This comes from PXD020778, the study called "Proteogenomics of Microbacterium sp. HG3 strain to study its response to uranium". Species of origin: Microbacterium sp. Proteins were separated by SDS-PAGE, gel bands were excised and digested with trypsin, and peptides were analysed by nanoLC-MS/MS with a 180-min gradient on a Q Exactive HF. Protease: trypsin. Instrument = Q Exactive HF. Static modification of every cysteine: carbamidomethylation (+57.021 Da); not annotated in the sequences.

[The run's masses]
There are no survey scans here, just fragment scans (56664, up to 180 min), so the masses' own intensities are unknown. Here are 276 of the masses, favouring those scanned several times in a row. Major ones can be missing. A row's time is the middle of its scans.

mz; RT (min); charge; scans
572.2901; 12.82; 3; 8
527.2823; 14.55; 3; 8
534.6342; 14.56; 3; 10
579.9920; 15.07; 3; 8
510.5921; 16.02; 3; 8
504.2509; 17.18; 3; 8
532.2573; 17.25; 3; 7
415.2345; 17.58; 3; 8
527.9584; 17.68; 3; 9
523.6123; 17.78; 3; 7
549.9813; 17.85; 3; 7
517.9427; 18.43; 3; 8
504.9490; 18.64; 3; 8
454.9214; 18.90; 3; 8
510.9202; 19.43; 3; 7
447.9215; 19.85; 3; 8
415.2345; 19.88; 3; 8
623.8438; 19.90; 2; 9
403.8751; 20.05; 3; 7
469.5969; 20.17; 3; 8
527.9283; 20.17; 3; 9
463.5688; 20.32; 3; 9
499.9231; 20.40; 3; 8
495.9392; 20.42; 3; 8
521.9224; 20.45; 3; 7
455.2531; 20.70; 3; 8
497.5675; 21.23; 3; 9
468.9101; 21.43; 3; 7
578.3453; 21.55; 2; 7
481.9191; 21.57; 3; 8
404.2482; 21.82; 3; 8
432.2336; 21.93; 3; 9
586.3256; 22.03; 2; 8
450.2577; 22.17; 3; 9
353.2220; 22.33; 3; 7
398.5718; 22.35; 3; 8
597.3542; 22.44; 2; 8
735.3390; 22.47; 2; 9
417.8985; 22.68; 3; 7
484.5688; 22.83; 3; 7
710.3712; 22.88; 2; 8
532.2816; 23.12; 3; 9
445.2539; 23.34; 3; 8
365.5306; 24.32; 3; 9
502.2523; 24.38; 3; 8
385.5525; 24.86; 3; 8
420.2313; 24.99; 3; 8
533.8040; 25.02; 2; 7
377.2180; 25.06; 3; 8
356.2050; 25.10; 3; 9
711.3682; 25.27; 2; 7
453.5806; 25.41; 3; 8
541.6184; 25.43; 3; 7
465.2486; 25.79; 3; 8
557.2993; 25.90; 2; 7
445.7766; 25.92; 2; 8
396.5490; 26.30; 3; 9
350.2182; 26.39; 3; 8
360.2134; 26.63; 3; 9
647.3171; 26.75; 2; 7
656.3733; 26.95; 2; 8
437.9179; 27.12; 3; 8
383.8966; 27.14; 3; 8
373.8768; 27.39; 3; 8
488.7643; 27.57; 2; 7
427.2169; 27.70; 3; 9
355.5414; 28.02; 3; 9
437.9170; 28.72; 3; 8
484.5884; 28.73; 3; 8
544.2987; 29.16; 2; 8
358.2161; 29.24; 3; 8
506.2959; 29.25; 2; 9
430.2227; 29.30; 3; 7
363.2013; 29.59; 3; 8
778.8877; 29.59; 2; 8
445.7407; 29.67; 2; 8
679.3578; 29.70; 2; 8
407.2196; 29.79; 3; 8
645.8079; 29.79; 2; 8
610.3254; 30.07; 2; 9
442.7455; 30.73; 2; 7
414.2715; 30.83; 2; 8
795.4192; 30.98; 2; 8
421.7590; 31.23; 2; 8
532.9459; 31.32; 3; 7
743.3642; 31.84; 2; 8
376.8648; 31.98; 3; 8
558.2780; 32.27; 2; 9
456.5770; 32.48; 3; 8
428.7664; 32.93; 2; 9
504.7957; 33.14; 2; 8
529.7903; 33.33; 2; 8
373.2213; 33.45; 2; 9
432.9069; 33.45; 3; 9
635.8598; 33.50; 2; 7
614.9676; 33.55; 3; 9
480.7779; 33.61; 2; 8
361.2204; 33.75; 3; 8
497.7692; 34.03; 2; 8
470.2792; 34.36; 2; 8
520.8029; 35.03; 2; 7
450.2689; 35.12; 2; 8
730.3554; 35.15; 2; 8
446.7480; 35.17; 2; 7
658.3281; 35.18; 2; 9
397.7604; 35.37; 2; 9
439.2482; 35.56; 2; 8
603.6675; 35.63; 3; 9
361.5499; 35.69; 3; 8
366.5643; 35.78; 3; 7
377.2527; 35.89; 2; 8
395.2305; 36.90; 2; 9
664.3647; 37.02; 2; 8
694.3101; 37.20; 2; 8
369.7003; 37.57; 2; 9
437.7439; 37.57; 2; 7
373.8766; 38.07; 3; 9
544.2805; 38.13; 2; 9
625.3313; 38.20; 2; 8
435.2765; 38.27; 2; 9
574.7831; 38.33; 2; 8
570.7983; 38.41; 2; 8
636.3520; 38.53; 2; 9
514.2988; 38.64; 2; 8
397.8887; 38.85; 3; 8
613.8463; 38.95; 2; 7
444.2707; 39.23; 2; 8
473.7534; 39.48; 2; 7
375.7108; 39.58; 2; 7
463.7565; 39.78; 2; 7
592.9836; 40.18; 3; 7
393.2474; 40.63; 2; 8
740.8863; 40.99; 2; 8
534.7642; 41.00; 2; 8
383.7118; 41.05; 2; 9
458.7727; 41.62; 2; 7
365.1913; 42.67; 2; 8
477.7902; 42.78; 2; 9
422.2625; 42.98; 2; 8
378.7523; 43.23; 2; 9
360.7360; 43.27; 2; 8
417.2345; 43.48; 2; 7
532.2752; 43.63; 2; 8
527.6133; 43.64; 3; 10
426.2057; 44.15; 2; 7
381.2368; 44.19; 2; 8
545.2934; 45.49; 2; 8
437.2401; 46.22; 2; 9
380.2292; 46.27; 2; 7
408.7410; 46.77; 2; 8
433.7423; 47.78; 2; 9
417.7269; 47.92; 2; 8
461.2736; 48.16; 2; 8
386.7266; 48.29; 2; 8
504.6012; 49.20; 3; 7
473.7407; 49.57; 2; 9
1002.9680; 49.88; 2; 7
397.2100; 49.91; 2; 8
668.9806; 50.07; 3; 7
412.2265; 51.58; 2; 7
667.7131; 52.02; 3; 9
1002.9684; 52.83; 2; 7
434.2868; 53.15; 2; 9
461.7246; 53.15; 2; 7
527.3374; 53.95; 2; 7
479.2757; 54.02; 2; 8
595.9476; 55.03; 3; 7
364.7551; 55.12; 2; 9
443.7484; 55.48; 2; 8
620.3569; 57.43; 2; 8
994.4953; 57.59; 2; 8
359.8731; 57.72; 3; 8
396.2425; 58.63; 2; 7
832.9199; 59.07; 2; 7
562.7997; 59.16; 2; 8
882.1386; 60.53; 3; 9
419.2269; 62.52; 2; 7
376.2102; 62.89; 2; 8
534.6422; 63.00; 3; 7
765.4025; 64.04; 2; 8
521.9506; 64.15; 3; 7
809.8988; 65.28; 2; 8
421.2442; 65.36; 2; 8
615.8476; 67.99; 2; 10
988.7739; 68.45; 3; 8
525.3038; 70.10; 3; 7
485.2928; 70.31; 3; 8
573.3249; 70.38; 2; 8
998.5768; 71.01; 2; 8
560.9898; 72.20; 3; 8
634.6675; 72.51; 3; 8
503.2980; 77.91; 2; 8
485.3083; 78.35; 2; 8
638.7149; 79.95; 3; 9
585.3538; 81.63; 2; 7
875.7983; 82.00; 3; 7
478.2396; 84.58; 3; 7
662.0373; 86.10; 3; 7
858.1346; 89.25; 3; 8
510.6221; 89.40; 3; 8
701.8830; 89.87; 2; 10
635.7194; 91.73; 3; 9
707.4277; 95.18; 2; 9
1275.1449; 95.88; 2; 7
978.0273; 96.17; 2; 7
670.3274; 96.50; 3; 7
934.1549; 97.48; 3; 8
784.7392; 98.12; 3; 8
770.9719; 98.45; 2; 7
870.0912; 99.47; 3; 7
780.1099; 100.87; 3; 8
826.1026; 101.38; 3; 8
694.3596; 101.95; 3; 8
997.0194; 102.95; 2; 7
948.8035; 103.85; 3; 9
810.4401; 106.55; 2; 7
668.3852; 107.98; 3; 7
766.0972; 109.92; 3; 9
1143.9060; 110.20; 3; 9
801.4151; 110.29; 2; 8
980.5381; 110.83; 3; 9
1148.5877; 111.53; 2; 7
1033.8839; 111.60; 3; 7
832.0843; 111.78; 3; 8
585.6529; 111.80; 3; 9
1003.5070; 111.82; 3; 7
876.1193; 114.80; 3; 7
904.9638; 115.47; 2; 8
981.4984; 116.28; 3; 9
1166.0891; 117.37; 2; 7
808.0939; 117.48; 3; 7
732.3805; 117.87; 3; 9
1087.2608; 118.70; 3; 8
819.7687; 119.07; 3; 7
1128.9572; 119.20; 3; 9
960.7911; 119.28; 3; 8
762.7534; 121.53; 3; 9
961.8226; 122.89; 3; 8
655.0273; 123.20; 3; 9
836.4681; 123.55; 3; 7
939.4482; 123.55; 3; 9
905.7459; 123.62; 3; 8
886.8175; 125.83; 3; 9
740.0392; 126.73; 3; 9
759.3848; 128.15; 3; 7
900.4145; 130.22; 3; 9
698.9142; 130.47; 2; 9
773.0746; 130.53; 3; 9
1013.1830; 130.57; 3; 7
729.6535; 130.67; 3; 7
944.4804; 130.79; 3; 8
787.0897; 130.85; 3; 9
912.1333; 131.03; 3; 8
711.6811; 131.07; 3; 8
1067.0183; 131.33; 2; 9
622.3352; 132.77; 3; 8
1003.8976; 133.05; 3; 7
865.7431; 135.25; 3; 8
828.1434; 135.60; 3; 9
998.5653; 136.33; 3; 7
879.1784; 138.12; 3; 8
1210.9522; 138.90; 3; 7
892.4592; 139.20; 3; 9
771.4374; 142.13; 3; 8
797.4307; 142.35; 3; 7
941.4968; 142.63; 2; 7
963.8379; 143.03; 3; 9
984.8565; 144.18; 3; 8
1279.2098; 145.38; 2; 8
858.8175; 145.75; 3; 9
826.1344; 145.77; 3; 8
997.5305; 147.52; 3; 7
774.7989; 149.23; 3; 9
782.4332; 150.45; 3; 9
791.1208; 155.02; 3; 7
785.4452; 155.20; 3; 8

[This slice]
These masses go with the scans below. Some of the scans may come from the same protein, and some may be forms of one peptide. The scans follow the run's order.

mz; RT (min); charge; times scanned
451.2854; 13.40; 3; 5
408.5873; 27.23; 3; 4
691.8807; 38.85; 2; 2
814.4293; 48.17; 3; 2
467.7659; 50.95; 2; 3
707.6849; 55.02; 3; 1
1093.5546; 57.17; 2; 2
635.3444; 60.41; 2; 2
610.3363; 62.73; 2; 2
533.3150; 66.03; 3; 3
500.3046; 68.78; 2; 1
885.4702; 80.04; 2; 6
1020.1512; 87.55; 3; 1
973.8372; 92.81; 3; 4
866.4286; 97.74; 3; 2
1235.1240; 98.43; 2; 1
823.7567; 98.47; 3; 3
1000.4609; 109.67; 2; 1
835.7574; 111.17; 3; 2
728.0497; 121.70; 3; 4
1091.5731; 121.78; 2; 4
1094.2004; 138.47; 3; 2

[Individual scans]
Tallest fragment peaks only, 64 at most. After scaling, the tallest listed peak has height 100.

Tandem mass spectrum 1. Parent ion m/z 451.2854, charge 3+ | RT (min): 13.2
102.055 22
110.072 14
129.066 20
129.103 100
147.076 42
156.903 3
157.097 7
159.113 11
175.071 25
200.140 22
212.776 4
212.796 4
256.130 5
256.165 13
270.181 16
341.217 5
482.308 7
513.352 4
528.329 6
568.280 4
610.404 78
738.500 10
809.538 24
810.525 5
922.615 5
Potential peptides:
* SSVGVIAKPPIRK	confident
From: Dihydrolipoamide acetyltransferase component of pyruvate dehydrogenase complex (MLI01_03260, A0A4Y4B106, Microbacterium maritypicum)
What each peak is: 129.10 y1-H2O | 610.40 y5 | 147.08 a2 | 175.07 b2 | 809.54 y7 | 200.14 y3-NH3^2 | 270.18 GVI internal | 256.17 VGV internal | 738.50 y6 | 157.10 VG internal | 341.22 GVIA internal | 256.13 b3-H2O | 922.62 y8 | 513.35 y4

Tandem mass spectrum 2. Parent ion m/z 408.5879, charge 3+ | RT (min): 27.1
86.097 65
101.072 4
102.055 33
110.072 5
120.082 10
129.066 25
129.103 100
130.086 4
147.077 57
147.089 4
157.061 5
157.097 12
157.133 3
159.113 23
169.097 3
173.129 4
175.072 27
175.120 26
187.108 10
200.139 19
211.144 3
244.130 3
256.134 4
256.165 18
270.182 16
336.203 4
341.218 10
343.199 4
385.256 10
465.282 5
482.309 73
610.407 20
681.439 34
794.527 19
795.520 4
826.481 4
Compared with scan 1, this peptide measures about 128.09 Da lighter. Shared peaks include that scan's b2. Shifted by that mass: that scan's y4 to 385.26 (y3 here), y5 to 482.31 (y4 here), y6 to 610.41 (y5 here), y7 to 681.44 (y6 here), y8 to 794.53 (y7 here).
Potential peptides:
* SSVGVIAKPPIR	confident
From: Dihydrolipoamide acetyltransferase component of pyruvate dehydrogenase complex (MLI01_03260, A0A4Y4B106, Microbacterium maritypicum)
What each peak is: 129.10 VG-CO internal | 482.31 y4 | 86.10 imm(L/I) | 147.08 a2 | 681.44 y6 | 175.07 b2 | 175.12 y1 | 159.11 SV-CO internal | 610.41 y5 | 200.14 AK internal | 794.53 y7 | 256.17 VGV internal | 270.18 GVI internal | 157.10 VG internal | 187.11 SV internal | 341.22 GVIA internal | 385.26 y3 | 465.28 y4-NH3 | 157.06 b2-H2O | 343.20 SVGV internal | 256.13 b3-H2O | 211.14 PI internal | 244.13 SVG internal | 169.10 SV-H2O internal

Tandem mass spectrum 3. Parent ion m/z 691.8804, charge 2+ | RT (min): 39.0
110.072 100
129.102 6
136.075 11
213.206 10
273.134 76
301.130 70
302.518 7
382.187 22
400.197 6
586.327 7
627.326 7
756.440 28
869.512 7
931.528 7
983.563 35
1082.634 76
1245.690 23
Potential peptides:
* HYVNLGIAAATPR	confident
From: Dihydrolipoamide acetyltransferase component of pyruvate dehydrogenase complex (MLI01_03260, A0A4Y4B106, Microbacterium maritypicum)
What each peak is: 110.07 imm(H) | 1082.63 y11 | 273.13 a2 | 301.13 b2 | 983.56 y10 | 756.44 y8 | 1245.69 y12 | 382.19 b3-H2O | 136.08 imm(Y) | 869.51 y9 | 586.33 y6 | 627.33 b5 | 400.20 b3

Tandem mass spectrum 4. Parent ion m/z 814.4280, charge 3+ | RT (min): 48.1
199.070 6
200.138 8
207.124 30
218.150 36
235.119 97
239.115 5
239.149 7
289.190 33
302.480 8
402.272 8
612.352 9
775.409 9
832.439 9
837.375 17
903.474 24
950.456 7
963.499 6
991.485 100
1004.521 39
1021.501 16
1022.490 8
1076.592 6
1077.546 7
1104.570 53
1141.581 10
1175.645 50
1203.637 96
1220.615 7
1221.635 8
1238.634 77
Potential peptides:
* VREAGVYSEIVPHTATAEEIAAK	confident
From: Glutamine-hydrolyzing GMP synthase (guaA, A0ACD4B9A3, Microbacterium maritypicum)
What each peak is: 991.49 b9 | 235.12 PH internal | 1203.64 b11 | 1238.63 y12 | 1104.57 b10 | 1175.65 a11 | 1004.52 y10 | 218.15 y2 | 289.19 y3 | 207.12 PH-CO internal | 903.47 y9 | 1141.58 y11 | 612.35 b6 | 775.41 b7 | 832.44 y8 | 200.14 y2-H2O | 402.27 y4 | 239.15 b2-NH3 | 1220.62 y12-H2O | 239.12 HT internal

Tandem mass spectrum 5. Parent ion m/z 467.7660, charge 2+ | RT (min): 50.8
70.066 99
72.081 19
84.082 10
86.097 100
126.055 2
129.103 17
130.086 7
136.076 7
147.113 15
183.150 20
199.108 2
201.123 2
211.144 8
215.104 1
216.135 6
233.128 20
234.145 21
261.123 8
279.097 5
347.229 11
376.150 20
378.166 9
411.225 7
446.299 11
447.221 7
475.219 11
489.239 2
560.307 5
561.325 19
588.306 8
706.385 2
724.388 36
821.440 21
Potential peptides:
* LPYDVLSK	confident
From: Glutamine-hydrolyzing GMP synthase (guaA, A0ACD4B9A3, Microbacterium maritypicum)
What each peak is: 86.10 imm(L/I) | 70.07 imm(P) | 724.39 y6 | 234.15 y2 | 821.44 y7 | 376.15 PYD internal | 233.13 PY-CO internal | 183.15 a2 | 561.33 y5 | 72.08 imm(V) | 129.10 y1-H2O | 147.11 y1 | 347.23 y3 | 475.22 PYDV internal | 446.30 y4 | 84.08 imm(K-NH3) | 378.17 YDV internal | 211.14 b2 | 588.31 b5 | 261.12 PY internal | 130.09 y1-NH3 | 411.23 y7^2 | 136.08 imm(Y) | 216.14 y2-H2O | 279.10 YD internal | 560.31 a5 | 489.24 b4 | 201.12 LS internal | 215.10 DV internal

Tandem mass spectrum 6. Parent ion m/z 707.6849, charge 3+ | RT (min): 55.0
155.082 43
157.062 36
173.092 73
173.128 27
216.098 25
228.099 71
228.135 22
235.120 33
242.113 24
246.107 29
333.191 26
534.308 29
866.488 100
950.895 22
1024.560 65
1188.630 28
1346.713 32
Potential peptides:
* ATSSAMVQSAYSAPHVTVWK	tentative
From: Dihydrolipoamide acetyltransferase component of pyruvate dehydrogenase complex (MLI01_03260, A0A4Y4B106, Microbacterium maritypicum), if the peptide is right
What each peak is: 866.49 y7 | 173.09 b2 | 228.10 SSA-H2O internal | 1024.56 y9 | 155.08 b2-H2O | 235.12 PH internal | 246.11 SSA internal | 333.19 y2 | 216.10 QS internal | 242.11 b3-H2O | 228.14 VQ internal

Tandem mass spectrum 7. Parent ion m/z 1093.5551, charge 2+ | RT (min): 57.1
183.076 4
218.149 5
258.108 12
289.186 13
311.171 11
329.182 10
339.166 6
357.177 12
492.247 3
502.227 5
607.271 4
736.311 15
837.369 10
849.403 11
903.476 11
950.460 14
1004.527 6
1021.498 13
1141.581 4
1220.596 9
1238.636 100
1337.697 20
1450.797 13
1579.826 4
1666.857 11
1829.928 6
Against scan 4, the neutral mass is about 255.17 Da lighter. The peaks in common include scan 4's y2, y3, y9, y10, y11 and y12. Moved by the same mass: that scan's b6 to 357.18 (b4 here), b9 to 736.31 (b7 here), b10 to 849.40 (b8 here).
Potential peptides:
* EAGVYSEIVPHTATAEEIAAK	confident
From: Glutamine-hydrolyzing GMP synthase (guaA, A0ACD4B9A3, Microbacterium maritypicum)
What each peak is: 1238.64 y12 | 1337.70 y13 | 736.31 b7 | 289.19 y3 | 1450.80 y14 | 258.11 b3 | 357.18 b4 | 903.48 y9 | 1666.86 y16 | 849.40 b8 | 329.18 a4 | 339.17 b4-H2O | 1004.53 y10 | 1829.93 y17 | 502.23 b5-H2O | 218.15 y2 | 1141.58 y11 | 183.08 b2-H2O | 1579.83 y15 | 607.27 b6

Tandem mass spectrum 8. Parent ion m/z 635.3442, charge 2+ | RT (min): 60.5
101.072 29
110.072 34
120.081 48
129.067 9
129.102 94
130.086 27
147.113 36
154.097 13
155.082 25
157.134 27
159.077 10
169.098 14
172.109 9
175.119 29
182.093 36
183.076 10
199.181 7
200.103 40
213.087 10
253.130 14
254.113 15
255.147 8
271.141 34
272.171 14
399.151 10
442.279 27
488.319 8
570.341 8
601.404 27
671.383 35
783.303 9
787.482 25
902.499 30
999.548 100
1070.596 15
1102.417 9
Potential peptides:
* QAAPDADILSIR	confident
What each peak is: 999.55 y9 | 200.10 b2 | 182.09 b2-H2O | 271.14 b3 | 902.50 y8 | 101.07 a1 | 175.12 y1 | 601.40 y5 | 254.11 b3-NH3 | 1070.60 y10 | 169.10 AP internal | 253.13 b3-H2O | 213.09 PD internal | 183.08 b2-NH3 | 399.15 PDAD internal | 172.11 a2 | 488.32 y4

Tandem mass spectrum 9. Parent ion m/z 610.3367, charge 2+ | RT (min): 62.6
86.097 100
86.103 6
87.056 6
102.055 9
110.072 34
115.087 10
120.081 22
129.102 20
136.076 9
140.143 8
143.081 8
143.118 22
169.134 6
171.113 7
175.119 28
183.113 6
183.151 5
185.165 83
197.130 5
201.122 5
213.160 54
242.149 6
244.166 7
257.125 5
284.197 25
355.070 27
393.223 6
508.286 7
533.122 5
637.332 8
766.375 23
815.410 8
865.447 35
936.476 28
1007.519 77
Potential peptides:
* VLAAVEELGYR	confident
What each peak is: 86.10 imm(L/I) | 185.17 a2 | 1007.52 y9 | 213.16 b2 | 865.45 y7 | 936.48 y8 | 175.12 y1 | 284.20 b3 | 766.38 y6 | 143.12 AV-CO internal | 115.09 AA-CO internal | 102.06 imm(E) | 136.08 imm(Y) | 637.33 y5 | 143.08 AA internal | 171.11 AV internal | 508.29 y4 | 242.15 AAV internal

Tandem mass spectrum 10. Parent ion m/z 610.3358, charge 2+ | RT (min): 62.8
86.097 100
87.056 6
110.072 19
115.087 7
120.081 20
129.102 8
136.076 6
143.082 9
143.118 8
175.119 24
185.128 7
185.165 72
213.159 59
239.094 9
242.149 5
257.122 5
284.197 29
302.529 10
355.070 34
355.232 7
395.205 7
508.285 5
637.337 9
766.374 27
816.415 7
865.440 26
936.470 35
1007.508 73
The same precursor as scan 9 and at about the same time. Recurring here: that scan's b3, y1, y4, y5, y6, y7, y8 and y9.
Potential peptides:
* VLAAVEELGYR	confident
What each peak is: 86.10 imm(L/I) | 1007.51 y9 | 185.17 a2 | 213.16 b2 | 936.47 y8 | 284.20 b3 | 766.37 y6 | 865.44 y7 | 175.12 y1 | 143.08 AA internal | 637.34 y5 | 395.21 y3 | 115.09 AA-CO internal | 355.23 b4 | 185.13 LA internal | 136.08 imm(Y) | 508.29 y4 | 242.15 AAV internal

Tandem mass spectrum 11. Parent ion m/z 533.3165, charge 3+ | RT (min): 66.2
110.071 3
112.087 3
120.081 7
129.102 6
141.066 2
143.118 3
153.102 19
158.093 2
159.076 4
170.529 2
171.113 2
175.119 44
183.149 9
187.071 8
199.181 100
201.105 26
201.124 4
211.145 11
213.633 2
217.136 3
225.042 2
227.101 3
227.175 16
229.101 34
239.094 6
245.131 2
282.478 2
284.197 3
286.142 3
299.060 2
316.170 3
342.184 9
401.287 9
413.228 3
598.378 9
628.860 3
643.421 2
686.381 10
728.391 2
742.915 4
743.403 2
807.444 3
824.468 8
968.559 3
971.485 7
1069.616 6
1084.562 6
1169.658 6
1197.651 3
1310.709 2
Potential peptides:
* IIGEVTADRLEILR	confident
From: Glutamine-hydrolyzing GMP synthase (guaA, A0ACD4B9A3, Microbacterium maritypicum)
What each peak is: 199.18 a2 | 175.12 y1 | 227.18 b2 | 686.38 y12^2 | 401.29 y3 | 187.07 GE internal | 1069.62 y9-NH3 | 1169.66 a11 | 742.92 y13^2 | 159.08 GE-CO internal | 201.12 VT internal | 1197.65 b11 | 968.56 y8-NH3 | 112.09 imm(R-NH3) | 284.20 b3 | 286.14 GEV internal | 143.12 IG-CO internal | 643.42 y5 | 1310.71 b12 | 158.09 y1-NH3 | 171.11 IG internal

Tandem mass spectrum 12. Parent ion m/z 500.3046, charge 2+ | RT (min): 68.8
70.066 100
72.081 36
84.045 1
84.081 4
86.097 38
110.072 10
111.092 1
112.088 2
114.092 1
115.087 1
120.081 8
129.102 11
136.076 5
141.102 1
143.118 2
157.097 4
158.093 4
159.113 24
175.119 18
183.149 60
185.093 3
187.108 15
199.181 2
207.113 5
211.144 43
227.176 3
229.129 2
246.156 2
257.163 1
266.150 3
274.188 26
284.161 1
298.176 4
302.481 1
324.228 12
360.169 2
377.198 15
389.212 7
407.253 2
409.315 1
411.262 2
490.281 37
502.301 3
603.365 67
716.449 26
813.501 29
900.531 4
Potential peptides:
* VSPLLIMAR	confident
From: Dihydrolipoamide acetyltransferase component of pyruvate dehydrogenase complex (MLI01_03260, A0A4Y4B106, Microbacterium maritypicum)
What each peak is: 70.07 imm(P) | 603.37 y5 | 183.15 PL-CO internal | 211.14 PL internal | 86.10 imm(L/I) | 490.28 y4 | 72.08 imm(V) | 813.50 y7 | 716.45 y6 | 159.11 a2 | 175.12 y1 | 187.11 b2 | 377.20 y3 | 324.23 PLL internal | 157.10 SP-CO internal | 900.53 y8 | 158.09 y1-NH3 | 298.18 SPL internal | 266.15 b3-H2O | 185.09 SP internal | 227.18 LL internal | 407.25 y7^2 | 360.17 y3-NH3 | 411.26 SPLL internal | 246.16 y2 | 199.18 LL-CO internal | 112.09 imm(R-NH3) | 229.13 y2-NH3 | 284.16 b3

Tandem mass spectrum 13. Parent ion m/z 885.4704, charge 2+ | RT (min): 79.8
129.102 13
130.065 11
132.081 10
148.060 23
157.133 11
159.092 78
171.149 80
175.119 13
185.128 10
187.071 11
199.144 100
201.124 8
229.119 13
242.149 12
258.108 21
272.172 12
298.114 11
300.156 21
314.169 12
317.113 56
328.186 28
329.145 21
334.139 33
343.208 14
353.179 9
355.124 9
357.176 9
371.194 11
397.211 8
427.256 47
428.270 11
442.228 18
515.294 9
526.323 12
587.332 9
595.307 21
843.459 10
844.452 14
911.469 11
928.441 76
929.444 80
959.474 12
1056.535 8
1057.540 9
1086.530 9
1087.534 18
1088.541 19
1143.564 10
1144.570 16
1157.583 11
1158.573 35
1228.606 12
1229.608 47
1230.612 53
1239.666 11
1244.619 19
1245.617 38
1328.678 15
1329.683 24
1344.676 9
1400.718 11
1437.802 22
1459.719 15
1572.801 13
Potential peptides:
* VVLDVTSKPPGTIEWE	confident
From: Glutamine-hydrolyzing GMP synthase (guaA, A0ACD4B9A3, Microbacterium maritypicum)
What each peak is: 199.14 b2 | 171.15 a2 | 929.44 y8 iso1 | 159.09 imm(W) | 928.44 y8 | 427.26 b4 | 334.14 y2 | 328.19 VLD internal | 148.06 y1 | 595.31 PPGTIE internal | 1244.62 y11 | 526.32 b5 | 1143.56 y10 | 1057.54 y9 iso1 | 353.18 PPGT internal | 1056.54 y9

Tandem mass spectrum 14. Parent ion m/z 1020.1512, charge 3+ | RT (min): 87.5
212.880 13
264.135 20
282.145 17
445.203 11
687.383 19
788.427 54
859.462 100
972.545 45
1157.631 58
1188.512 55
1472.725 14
Potential peptides:
* EAGWEHPAFYPTTVEDAGQLATAQALER	fairly confident
What each peak is: 859.46 y8 | 1157.63 y11 | 1188.51 b10 | 788.43 y7 | 972.55 y9 | 687.38 y6 | 1472.73 y14

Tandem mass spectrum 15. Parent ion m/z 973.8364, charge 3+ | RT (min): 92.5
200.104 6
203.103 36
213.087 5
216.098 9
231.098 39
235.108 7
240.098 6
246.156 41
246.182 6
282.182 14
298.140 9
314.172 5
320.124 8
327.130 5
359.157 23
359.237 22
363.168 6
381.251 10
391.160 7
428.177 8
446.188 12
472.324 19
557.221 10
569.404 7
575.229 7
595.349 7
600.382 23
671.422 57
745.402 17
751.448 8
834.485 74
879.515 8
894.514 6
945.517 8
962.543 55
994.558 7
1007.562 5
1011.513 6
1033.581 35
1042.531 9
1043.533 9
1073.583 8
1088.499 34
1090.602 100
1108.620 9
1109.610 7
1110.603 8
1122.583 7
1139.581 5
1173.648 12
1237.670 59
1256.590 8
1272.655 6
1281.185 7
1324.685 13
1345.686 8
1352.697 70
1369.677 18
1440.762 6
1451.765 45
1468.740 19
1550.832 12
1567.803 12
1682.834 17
Potential peptides:
* TEQSETQQRPALVVDFGAQYAQLIAR	confident
From: Glutamine-hydrolyzing GMP synthase (guaA, A0ACD4B9A3, Microbacterium maritypicum)
What each peak is: 1090.60 y10 | 834.49 y7 | 1352.70 y12 | 1237.67 y11 | 671.42 y6 | 962.54 y8 | 1451.77 y13 | 246.16 y2 | 231.10 b2 | 203.10 a2 | 1033.58 y9 | 1088.50 b9 | 359.16 b3 | 600.38 y5 | 359.24 y3 | 1468.74 b13 | 472.32 y4 | 1369.68 b12 | 1682.83 b15 | 282.18 PAL internal | 1567.80 b14 | 1550.83 y14 | 446.19 b4 | 381.25 PALV internal | 557.22 b5-H2O | 216.10 QS internal | 945.52 y8-NH3 | 1256.59 b11 | 428.18 b4-H2O | 320.12 DFG internal | 1073.58 y10-NH3 | 575.23 b5 | 1281.19 y23^2 | 391.16 DFGA internal | 595.35 PALVVD internal | 994.56 y18^2 | 235.11 YA internal | 200.10 AQ internal | 1272.66 y23-NH3^2 | 363.17 AQY internal | 213.09 b2-H2O | 314.17 VVD internal

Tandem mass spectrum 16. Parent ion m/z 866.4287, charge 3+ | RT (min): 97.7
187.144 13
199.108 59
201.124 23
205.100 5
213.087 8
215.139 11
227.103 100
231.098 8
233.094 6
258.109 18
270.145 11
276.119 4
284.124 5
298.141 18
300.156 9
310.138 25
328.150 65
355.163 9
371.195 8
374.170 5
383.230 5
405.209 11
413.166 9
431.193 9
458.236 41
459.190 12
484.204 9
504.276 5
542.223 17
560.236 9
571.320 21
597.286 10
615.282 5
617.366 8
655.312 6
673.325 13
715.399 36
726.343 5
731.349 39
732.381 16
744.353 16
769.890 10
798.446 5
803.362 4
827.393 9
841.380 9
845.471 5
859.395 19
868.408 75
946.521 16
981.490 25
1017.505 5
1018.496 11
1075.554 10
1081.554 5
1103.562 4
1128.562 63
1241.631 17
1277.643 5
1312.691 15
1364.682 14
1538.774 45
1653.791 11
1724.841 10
Potential peptides:
* VTPETMTLADPEAIFIHCLPADR	confident
What each peak is: 868.41 y7 | 328.15 TPE internal | 1128.56 y9 | 1538.77 y13 | 458.24 y4 | 731.35 y6 | 310.14 TPE-H2O internal | 981.49 y8 | 201.12 b2 | 571.32 y5 | 298.14 PEA internal | 1241.63 y10 | 1312.69 y11 | 673.33 PETMTL internal | 459.19 PETM internal | 1653.79 y14 | 1724.84 y15 | 769.89 y13^2 | 413.17 ADPE internal | 827.39 y14^2 | 560.24 PETMT internal | 300.16 LAD internal | 284.12 ADP internal

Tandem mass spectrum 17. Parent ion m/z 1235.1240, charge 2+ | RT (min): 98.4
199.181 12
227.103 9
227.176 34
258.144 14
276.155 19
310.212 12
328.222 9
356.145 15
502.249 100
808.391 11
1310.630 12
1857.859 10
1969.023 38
Potential peptides:
* LITVDAADTFLGHLQGVTDPEEK	tentative
From: a variant or close relative of Glutamine-hydrolyzing GMP synthase (guaA, A0ACD4B9A3, Microbacterium maritypicum), if the peptide is right
What each peak is: 502.25 y4 | 227.18 b2 | 276.16 y2 | 356.15 PEE internal | 258.14 y2-H2O | 199.18 a2 | 310.21 b3-H2O | 328.22 b3 | 227.10 PE internal

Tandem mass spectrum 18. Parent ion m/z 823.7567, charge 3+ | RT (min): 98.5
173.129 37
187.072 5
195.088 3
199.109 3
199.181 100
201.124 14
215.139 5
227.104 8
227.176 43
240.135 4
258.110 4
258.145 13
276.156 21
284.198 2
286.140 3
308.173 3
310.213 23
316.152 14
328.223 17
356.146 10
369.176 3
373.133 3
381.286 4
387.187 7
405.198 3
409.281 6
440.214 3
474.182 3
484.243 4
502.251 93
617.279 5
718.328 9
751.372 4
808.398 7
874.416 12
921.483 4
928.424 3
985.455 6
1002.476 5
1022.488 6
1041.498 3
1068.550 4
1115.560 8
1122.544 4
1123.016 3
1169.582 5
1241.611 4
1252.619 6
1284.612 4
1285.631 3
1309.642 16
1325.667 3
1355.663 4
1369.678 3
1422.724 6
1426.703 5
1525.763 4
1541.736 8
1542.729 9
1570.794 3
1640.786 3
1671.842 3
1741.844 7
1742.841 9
Potential peptides:
* LITVDAADTFLGHLQGVTDPEEK	confident
From: a variant or close relative of Glutamine-hydrolyzing GMP synthase (guaA, A0ACD4B9A3, Microbacterium maritypicum)
What each peak is: 199.18 a2 | 502.25 y4 | 227.18 b2 | 173.13 TV-CO internal | 310.21 b3-H2O | 276.16 y2 | 328.22 b3 | 1309.64 y12 | 201.12 TV internal | 316.15 TVD internal | 258.15 y2-H2O | 874.42 y8 | 356.15 PEE internal | 718.33 y6 | 227.10 PE internal | 1115.56 y10 | 387.19 y3-H2O | 1422.72 y13 | 1252.62 y11 | 409.28 b4-H2O | 985.46 y9-NH3 | 1169.58 y22-H2O^2 | 1002.48 y9 | 617.28 y5 | 187.07 DA internal | 215.14 IT internal | 258.11 DAA internal | 484.24 y4-H2O | 199.11 PE-CO internal | 405.20 y3 | 308.17 LGH internal | 195.09 GH internal | 286.14 VDA internal

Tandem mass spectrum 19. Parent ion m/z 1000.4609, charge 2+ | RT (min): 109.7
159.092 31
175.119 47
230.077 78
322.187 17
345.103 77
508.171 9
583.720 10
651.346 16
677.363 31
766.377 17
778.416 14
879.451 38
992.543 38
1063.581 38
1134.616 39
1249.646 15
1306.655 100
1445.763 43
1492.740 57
Potential peptides:
* NDDYWGDAALLDTVEFR	confident
What each peak is: 1306.66 y12 | 230.08 b2 | 345.10 b3 | 1492.74 y13 | 175.12 y1 | 1134.62 y10 | 1063.58 y9 | 992.54 y8 | 879.45 y7 | 159.09 imm(W) | 322.19 y2 | 766.38 y6 | 651.35 y5 | 1249.65 y11 | 508.17 b4

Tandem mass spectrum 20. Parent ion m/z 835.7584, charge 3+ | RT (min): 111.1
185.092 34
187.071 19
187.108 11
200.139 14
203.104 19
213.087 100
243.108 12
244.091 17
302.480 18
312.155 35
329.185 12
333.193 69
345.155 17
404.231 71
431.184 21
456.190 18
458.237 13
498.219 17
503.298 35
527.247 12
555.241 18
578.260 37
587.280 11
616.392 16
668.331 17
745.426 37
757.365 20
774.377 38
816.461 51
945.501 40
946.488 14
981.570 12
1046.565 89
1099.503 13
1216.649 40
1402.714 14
Potential peptides:
* STQNFTLPDVGEGLTEAEIVAWK	confident
From: Dihydrolipoamide acetyltransferase component of pyruvate dehydrogenase complex (MLI01_03260, A0A4Y4B106, Microbacterium maritypicum)
What each peak is: 213.09 PD internal | 1046.57 y9 | 404.23 y3 | 333.19 y2 | 816.46 y7 | 945.50 y8 | 1216.65 y11 | 774.38 b7-H2O | 745.43 y6 | 578.26 b5 | 503.30 y4 | 312.16 PDV internal | 185.09 PD-CO internal | 431.18 b4 | 187.07 GE internal | 555.24 PDVGEG internal | 498.22 PDVGE internal | 244.09 GEG internal | 616.39 y5 | 1402.71 y13 | 243.11 QN internal

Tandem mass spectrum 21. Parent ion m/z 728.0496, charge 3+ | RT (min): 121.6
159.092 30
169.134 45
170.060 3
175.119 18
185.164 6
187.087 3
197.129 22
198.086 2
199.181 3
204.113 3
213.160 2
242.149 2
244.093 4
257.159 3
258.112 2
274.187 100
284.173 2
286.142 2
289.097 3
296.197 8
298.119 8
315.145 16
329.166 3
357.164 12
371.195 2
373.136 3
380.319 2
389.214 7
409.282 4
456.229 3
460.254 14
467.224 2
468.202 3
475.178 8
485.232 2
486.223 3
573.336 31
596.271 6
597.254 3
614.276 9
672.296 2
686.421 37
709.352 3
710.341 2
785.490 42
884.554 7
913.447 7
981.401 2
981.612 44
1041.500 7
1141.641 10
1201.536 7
Potential peptides:
* AGLDQEIWQCPVVLLADVR	confident
From: a variant or close relative of Glutamine-hydrolyzing GMP synthase (guaA, A0ACD4B9A3, Microbacterium maritypicum)
What each peak is: 274.19 y2 | 169.13 PV-CO internal | 981.61 y9 | 785.49 y7 | 686.42 y6 | 573.34 y5 | 159.09 imm(W) | 197.13 PV internal | 175.12 y1 | 315.15 WQ internal | 460.25 y4 | 1141.64 y10 | 614.28 b6 | 475.18 WQC internal | 296.20 PVV internal | 913.45 b8 | 884.55 y8 | 1041.50 b9 | 1201.54 b10 | 389.21 y3 | 185.16 VL-CO internal | 596.27 b6-H2O | 409.28 PVVL internal | 244.09 DQ internal | 289.10 QC internal | 709.35 b7-H2O | 597.25 b6-NH3 | 257.16 y2-NH3 | 468.20 b5-NH3 | 456.23 CPVV internal | 373.14 DQE internal | 486.22 LDQE internal | 242.15 b3 | 213.16 VL internal | 485.23 b5 | 371.20 QEI internal | 467.22 b5-H2O | 710.34 b7-NH3 | 286.14 GLD internal

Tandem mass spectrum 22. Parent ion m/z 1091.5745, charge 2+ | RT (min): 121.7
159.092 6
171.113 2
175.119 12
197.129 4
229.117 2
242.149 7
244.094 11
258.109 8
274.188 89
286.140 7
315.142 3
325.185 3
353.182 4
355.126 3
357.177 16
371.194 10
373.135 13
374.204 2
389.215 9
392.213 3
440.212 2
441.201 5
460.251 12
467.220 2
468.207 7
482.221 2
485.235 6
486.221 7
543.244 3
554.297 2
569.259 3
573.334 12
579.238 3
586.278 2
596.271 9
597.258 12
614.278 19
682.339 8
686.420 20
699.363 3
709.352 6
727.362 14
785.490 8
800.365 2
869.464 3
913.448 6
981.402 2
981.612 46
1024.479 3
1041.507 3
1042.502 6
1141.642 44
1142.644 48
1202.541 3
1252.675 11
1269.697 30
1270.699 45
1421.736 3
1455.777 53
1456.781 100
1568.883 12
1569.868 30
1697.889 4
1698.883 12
The same neutral mass as scan 21, in a different charge state and at about the same time. Shared peaks include scan 21's y2, y3, y4, y5, y6, y7, y9 and y10.
Potential peptides:
* AGLDQEIWQCPVVLLADVR	confident
From: a variant or close relative of Glutamine-hydrolyzing GMP synthase (guaA, A0ACD4B9A3, Microbacterium maritypicum)
What each peak is: 274.19 y2 | 1455.78 y12 | 1142.64 y10 iso1 | 981.61 y9 | 1270.70 y11 iso1 | 1141.64 y10 | 1269.70 y11 | 686.42 y6 | 614.28 b6 | 357.18 b4 | 727.36 b7 | 373.14 DQE internal | 175.12 y1 | 573.33 y5 | 460.25 y4 | 597.26 b6-NH3 | 244.09 DQ internal | 1252.68 y11-NH3 | 371.19 QEI internal | 389.22 y3 | 596.27 b6-H2O | 258.11 QE internal | 785.49 y7 | 286.14 GLD internal | 486.22 LDQE internal | 468.21 b5-NH3 | 242.15 b3 | 485.24 b5 | 159.09 imm(W) | 709.35 b7-H2O | 913.45 b8 | 197.13 PV internal | 353.18 QEI-H2O internal | 1697.89 y14 | 699.36 a7 | 1041.51 b9 | 355.13 DQE-H2O internal | 315.14 WQ internal | 1024.48 b9-NH3 | 467.22 b5-H2O | 229.12 LD internal | 171.11 GL internal

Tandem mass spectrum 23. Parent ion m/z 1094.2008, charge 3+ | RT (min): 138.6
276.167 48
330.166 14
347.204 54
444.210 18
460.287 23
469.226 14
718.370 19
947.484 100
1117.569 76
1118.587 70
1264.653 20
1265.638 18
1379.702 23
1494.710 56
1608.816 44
Potential peptides:
* SELNPLEEASAYQQLLDDFGITQEELATR	fairly confident
What each peak is: 947.48 y8 | 1117.57 y10 | 1494.71 y13 | 347.20 y3 | 276.17 y2 | 460.29 y4 | 1264.65 y11 | 718.37 y6 | 444.21 b4 | 469.23 PLEE internal | 330.17 b3

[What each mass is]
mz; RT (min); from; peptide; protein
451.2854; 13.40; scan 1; SSVGVIAKPPIRK; Dihydrolipoamide acetyltransferase component of pyruvate dehydrogenase complex (A0A4Y4B106)
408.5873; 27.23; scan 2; SSVGVIAKPPIR; Dihydrolipoamide acetyltransferase component of pyruvate dehydrogenase complex (A0A4Y4B106)
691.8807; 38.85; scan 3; HYVNLGIAAATPR; Dihydrolipoamide acetyltransferase component of pyruvate dehydrogenase complex (A0A4Y4B106)
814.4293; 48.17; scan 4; VREAGVYSEIVPHTATAEEIAAK; guaA
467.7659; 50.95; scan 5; LPYDVLSK; guaA
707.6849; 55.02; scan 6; ATSSAMVQSAYSAPHVTVWK (uncertain); Dihydrolipoamide acetyltransferase component of pyruvate dehydrogenase complex (A0A4Y4B106), if the peptide is right
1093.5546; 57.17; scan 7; EAGVYSEIVPHTATAEEIAAK; guaA
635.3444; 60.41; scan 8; QAAPDADILSIR; -
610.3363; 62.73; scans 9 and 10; VLAAVEELGYR; -
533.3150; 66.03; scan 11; IIGEVTADRLEILR; guaA
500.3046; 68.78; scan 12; VSPLLIMAR; Dihydrolipoamide acetyltransferase component of pyruvate dehydrogenase complex (A0A4Y4B106)
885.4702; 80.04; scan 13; VVLDVTSKPPGTIEWE; guaA
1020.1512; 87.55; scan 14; EAGWEHPAFYPTTVEDAGQLATAQALER; -
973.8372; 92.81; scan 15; TEQSETQQRPALVVDFGAQYAQLIAR; guaA
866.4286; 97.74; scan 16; VTPETMTLADPEAIFIHCLPADR; -
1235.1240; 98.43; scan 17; LITVDAADTFLGHLQGVTDPEEK (uncertain); a variant or close relative of guaA, if the peptide is right
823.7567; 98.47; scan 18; LITVDAADTFLGHLQGVTDPEEK; a variant or close relative of guaA
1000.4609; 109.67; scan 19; NDDYWGDAALLDTVEFR; -
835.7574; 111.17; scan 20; STQNFTLPDVGEGLTEAEIVAWK; Dihydrolipoamide acetyltransferase component of pyruvate dehydrogenase complex (A0A4Y4B106)
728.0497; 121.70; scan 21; AGLDQEIWQCPVVLLADVR; a variant or close relative of guaA
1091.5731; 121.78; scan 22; AGLDQEIWQCPVVLLADVR; a variant or close relative of guaA
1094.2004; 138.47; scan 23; SELNPLEEASAYQQLLDDFGITQEELATR; -

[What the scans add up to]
- Scans 1, 2, 3, 12 and 20: 5 peptides of Dihydrolipoamide acetyltransferase component of pyruvate dehydrogenase complex (MLI01_03260, A0A4Y4B106, Microbacterium maritypicum). These scans cover residues 2-24, 127-139, 273-281 and 310-322 of its 448 residues. Scan 6 may belong here too.
- Scans 4, 5, 7, 11, 13, 15, 18, 21 and 22: 8 peptides of Glutamine-hydrolyzing GMP synthase (guaA, A0ACD4B9A3, Microbacterium maritypicum) or of its close relatives. Scan 17 may belong here too.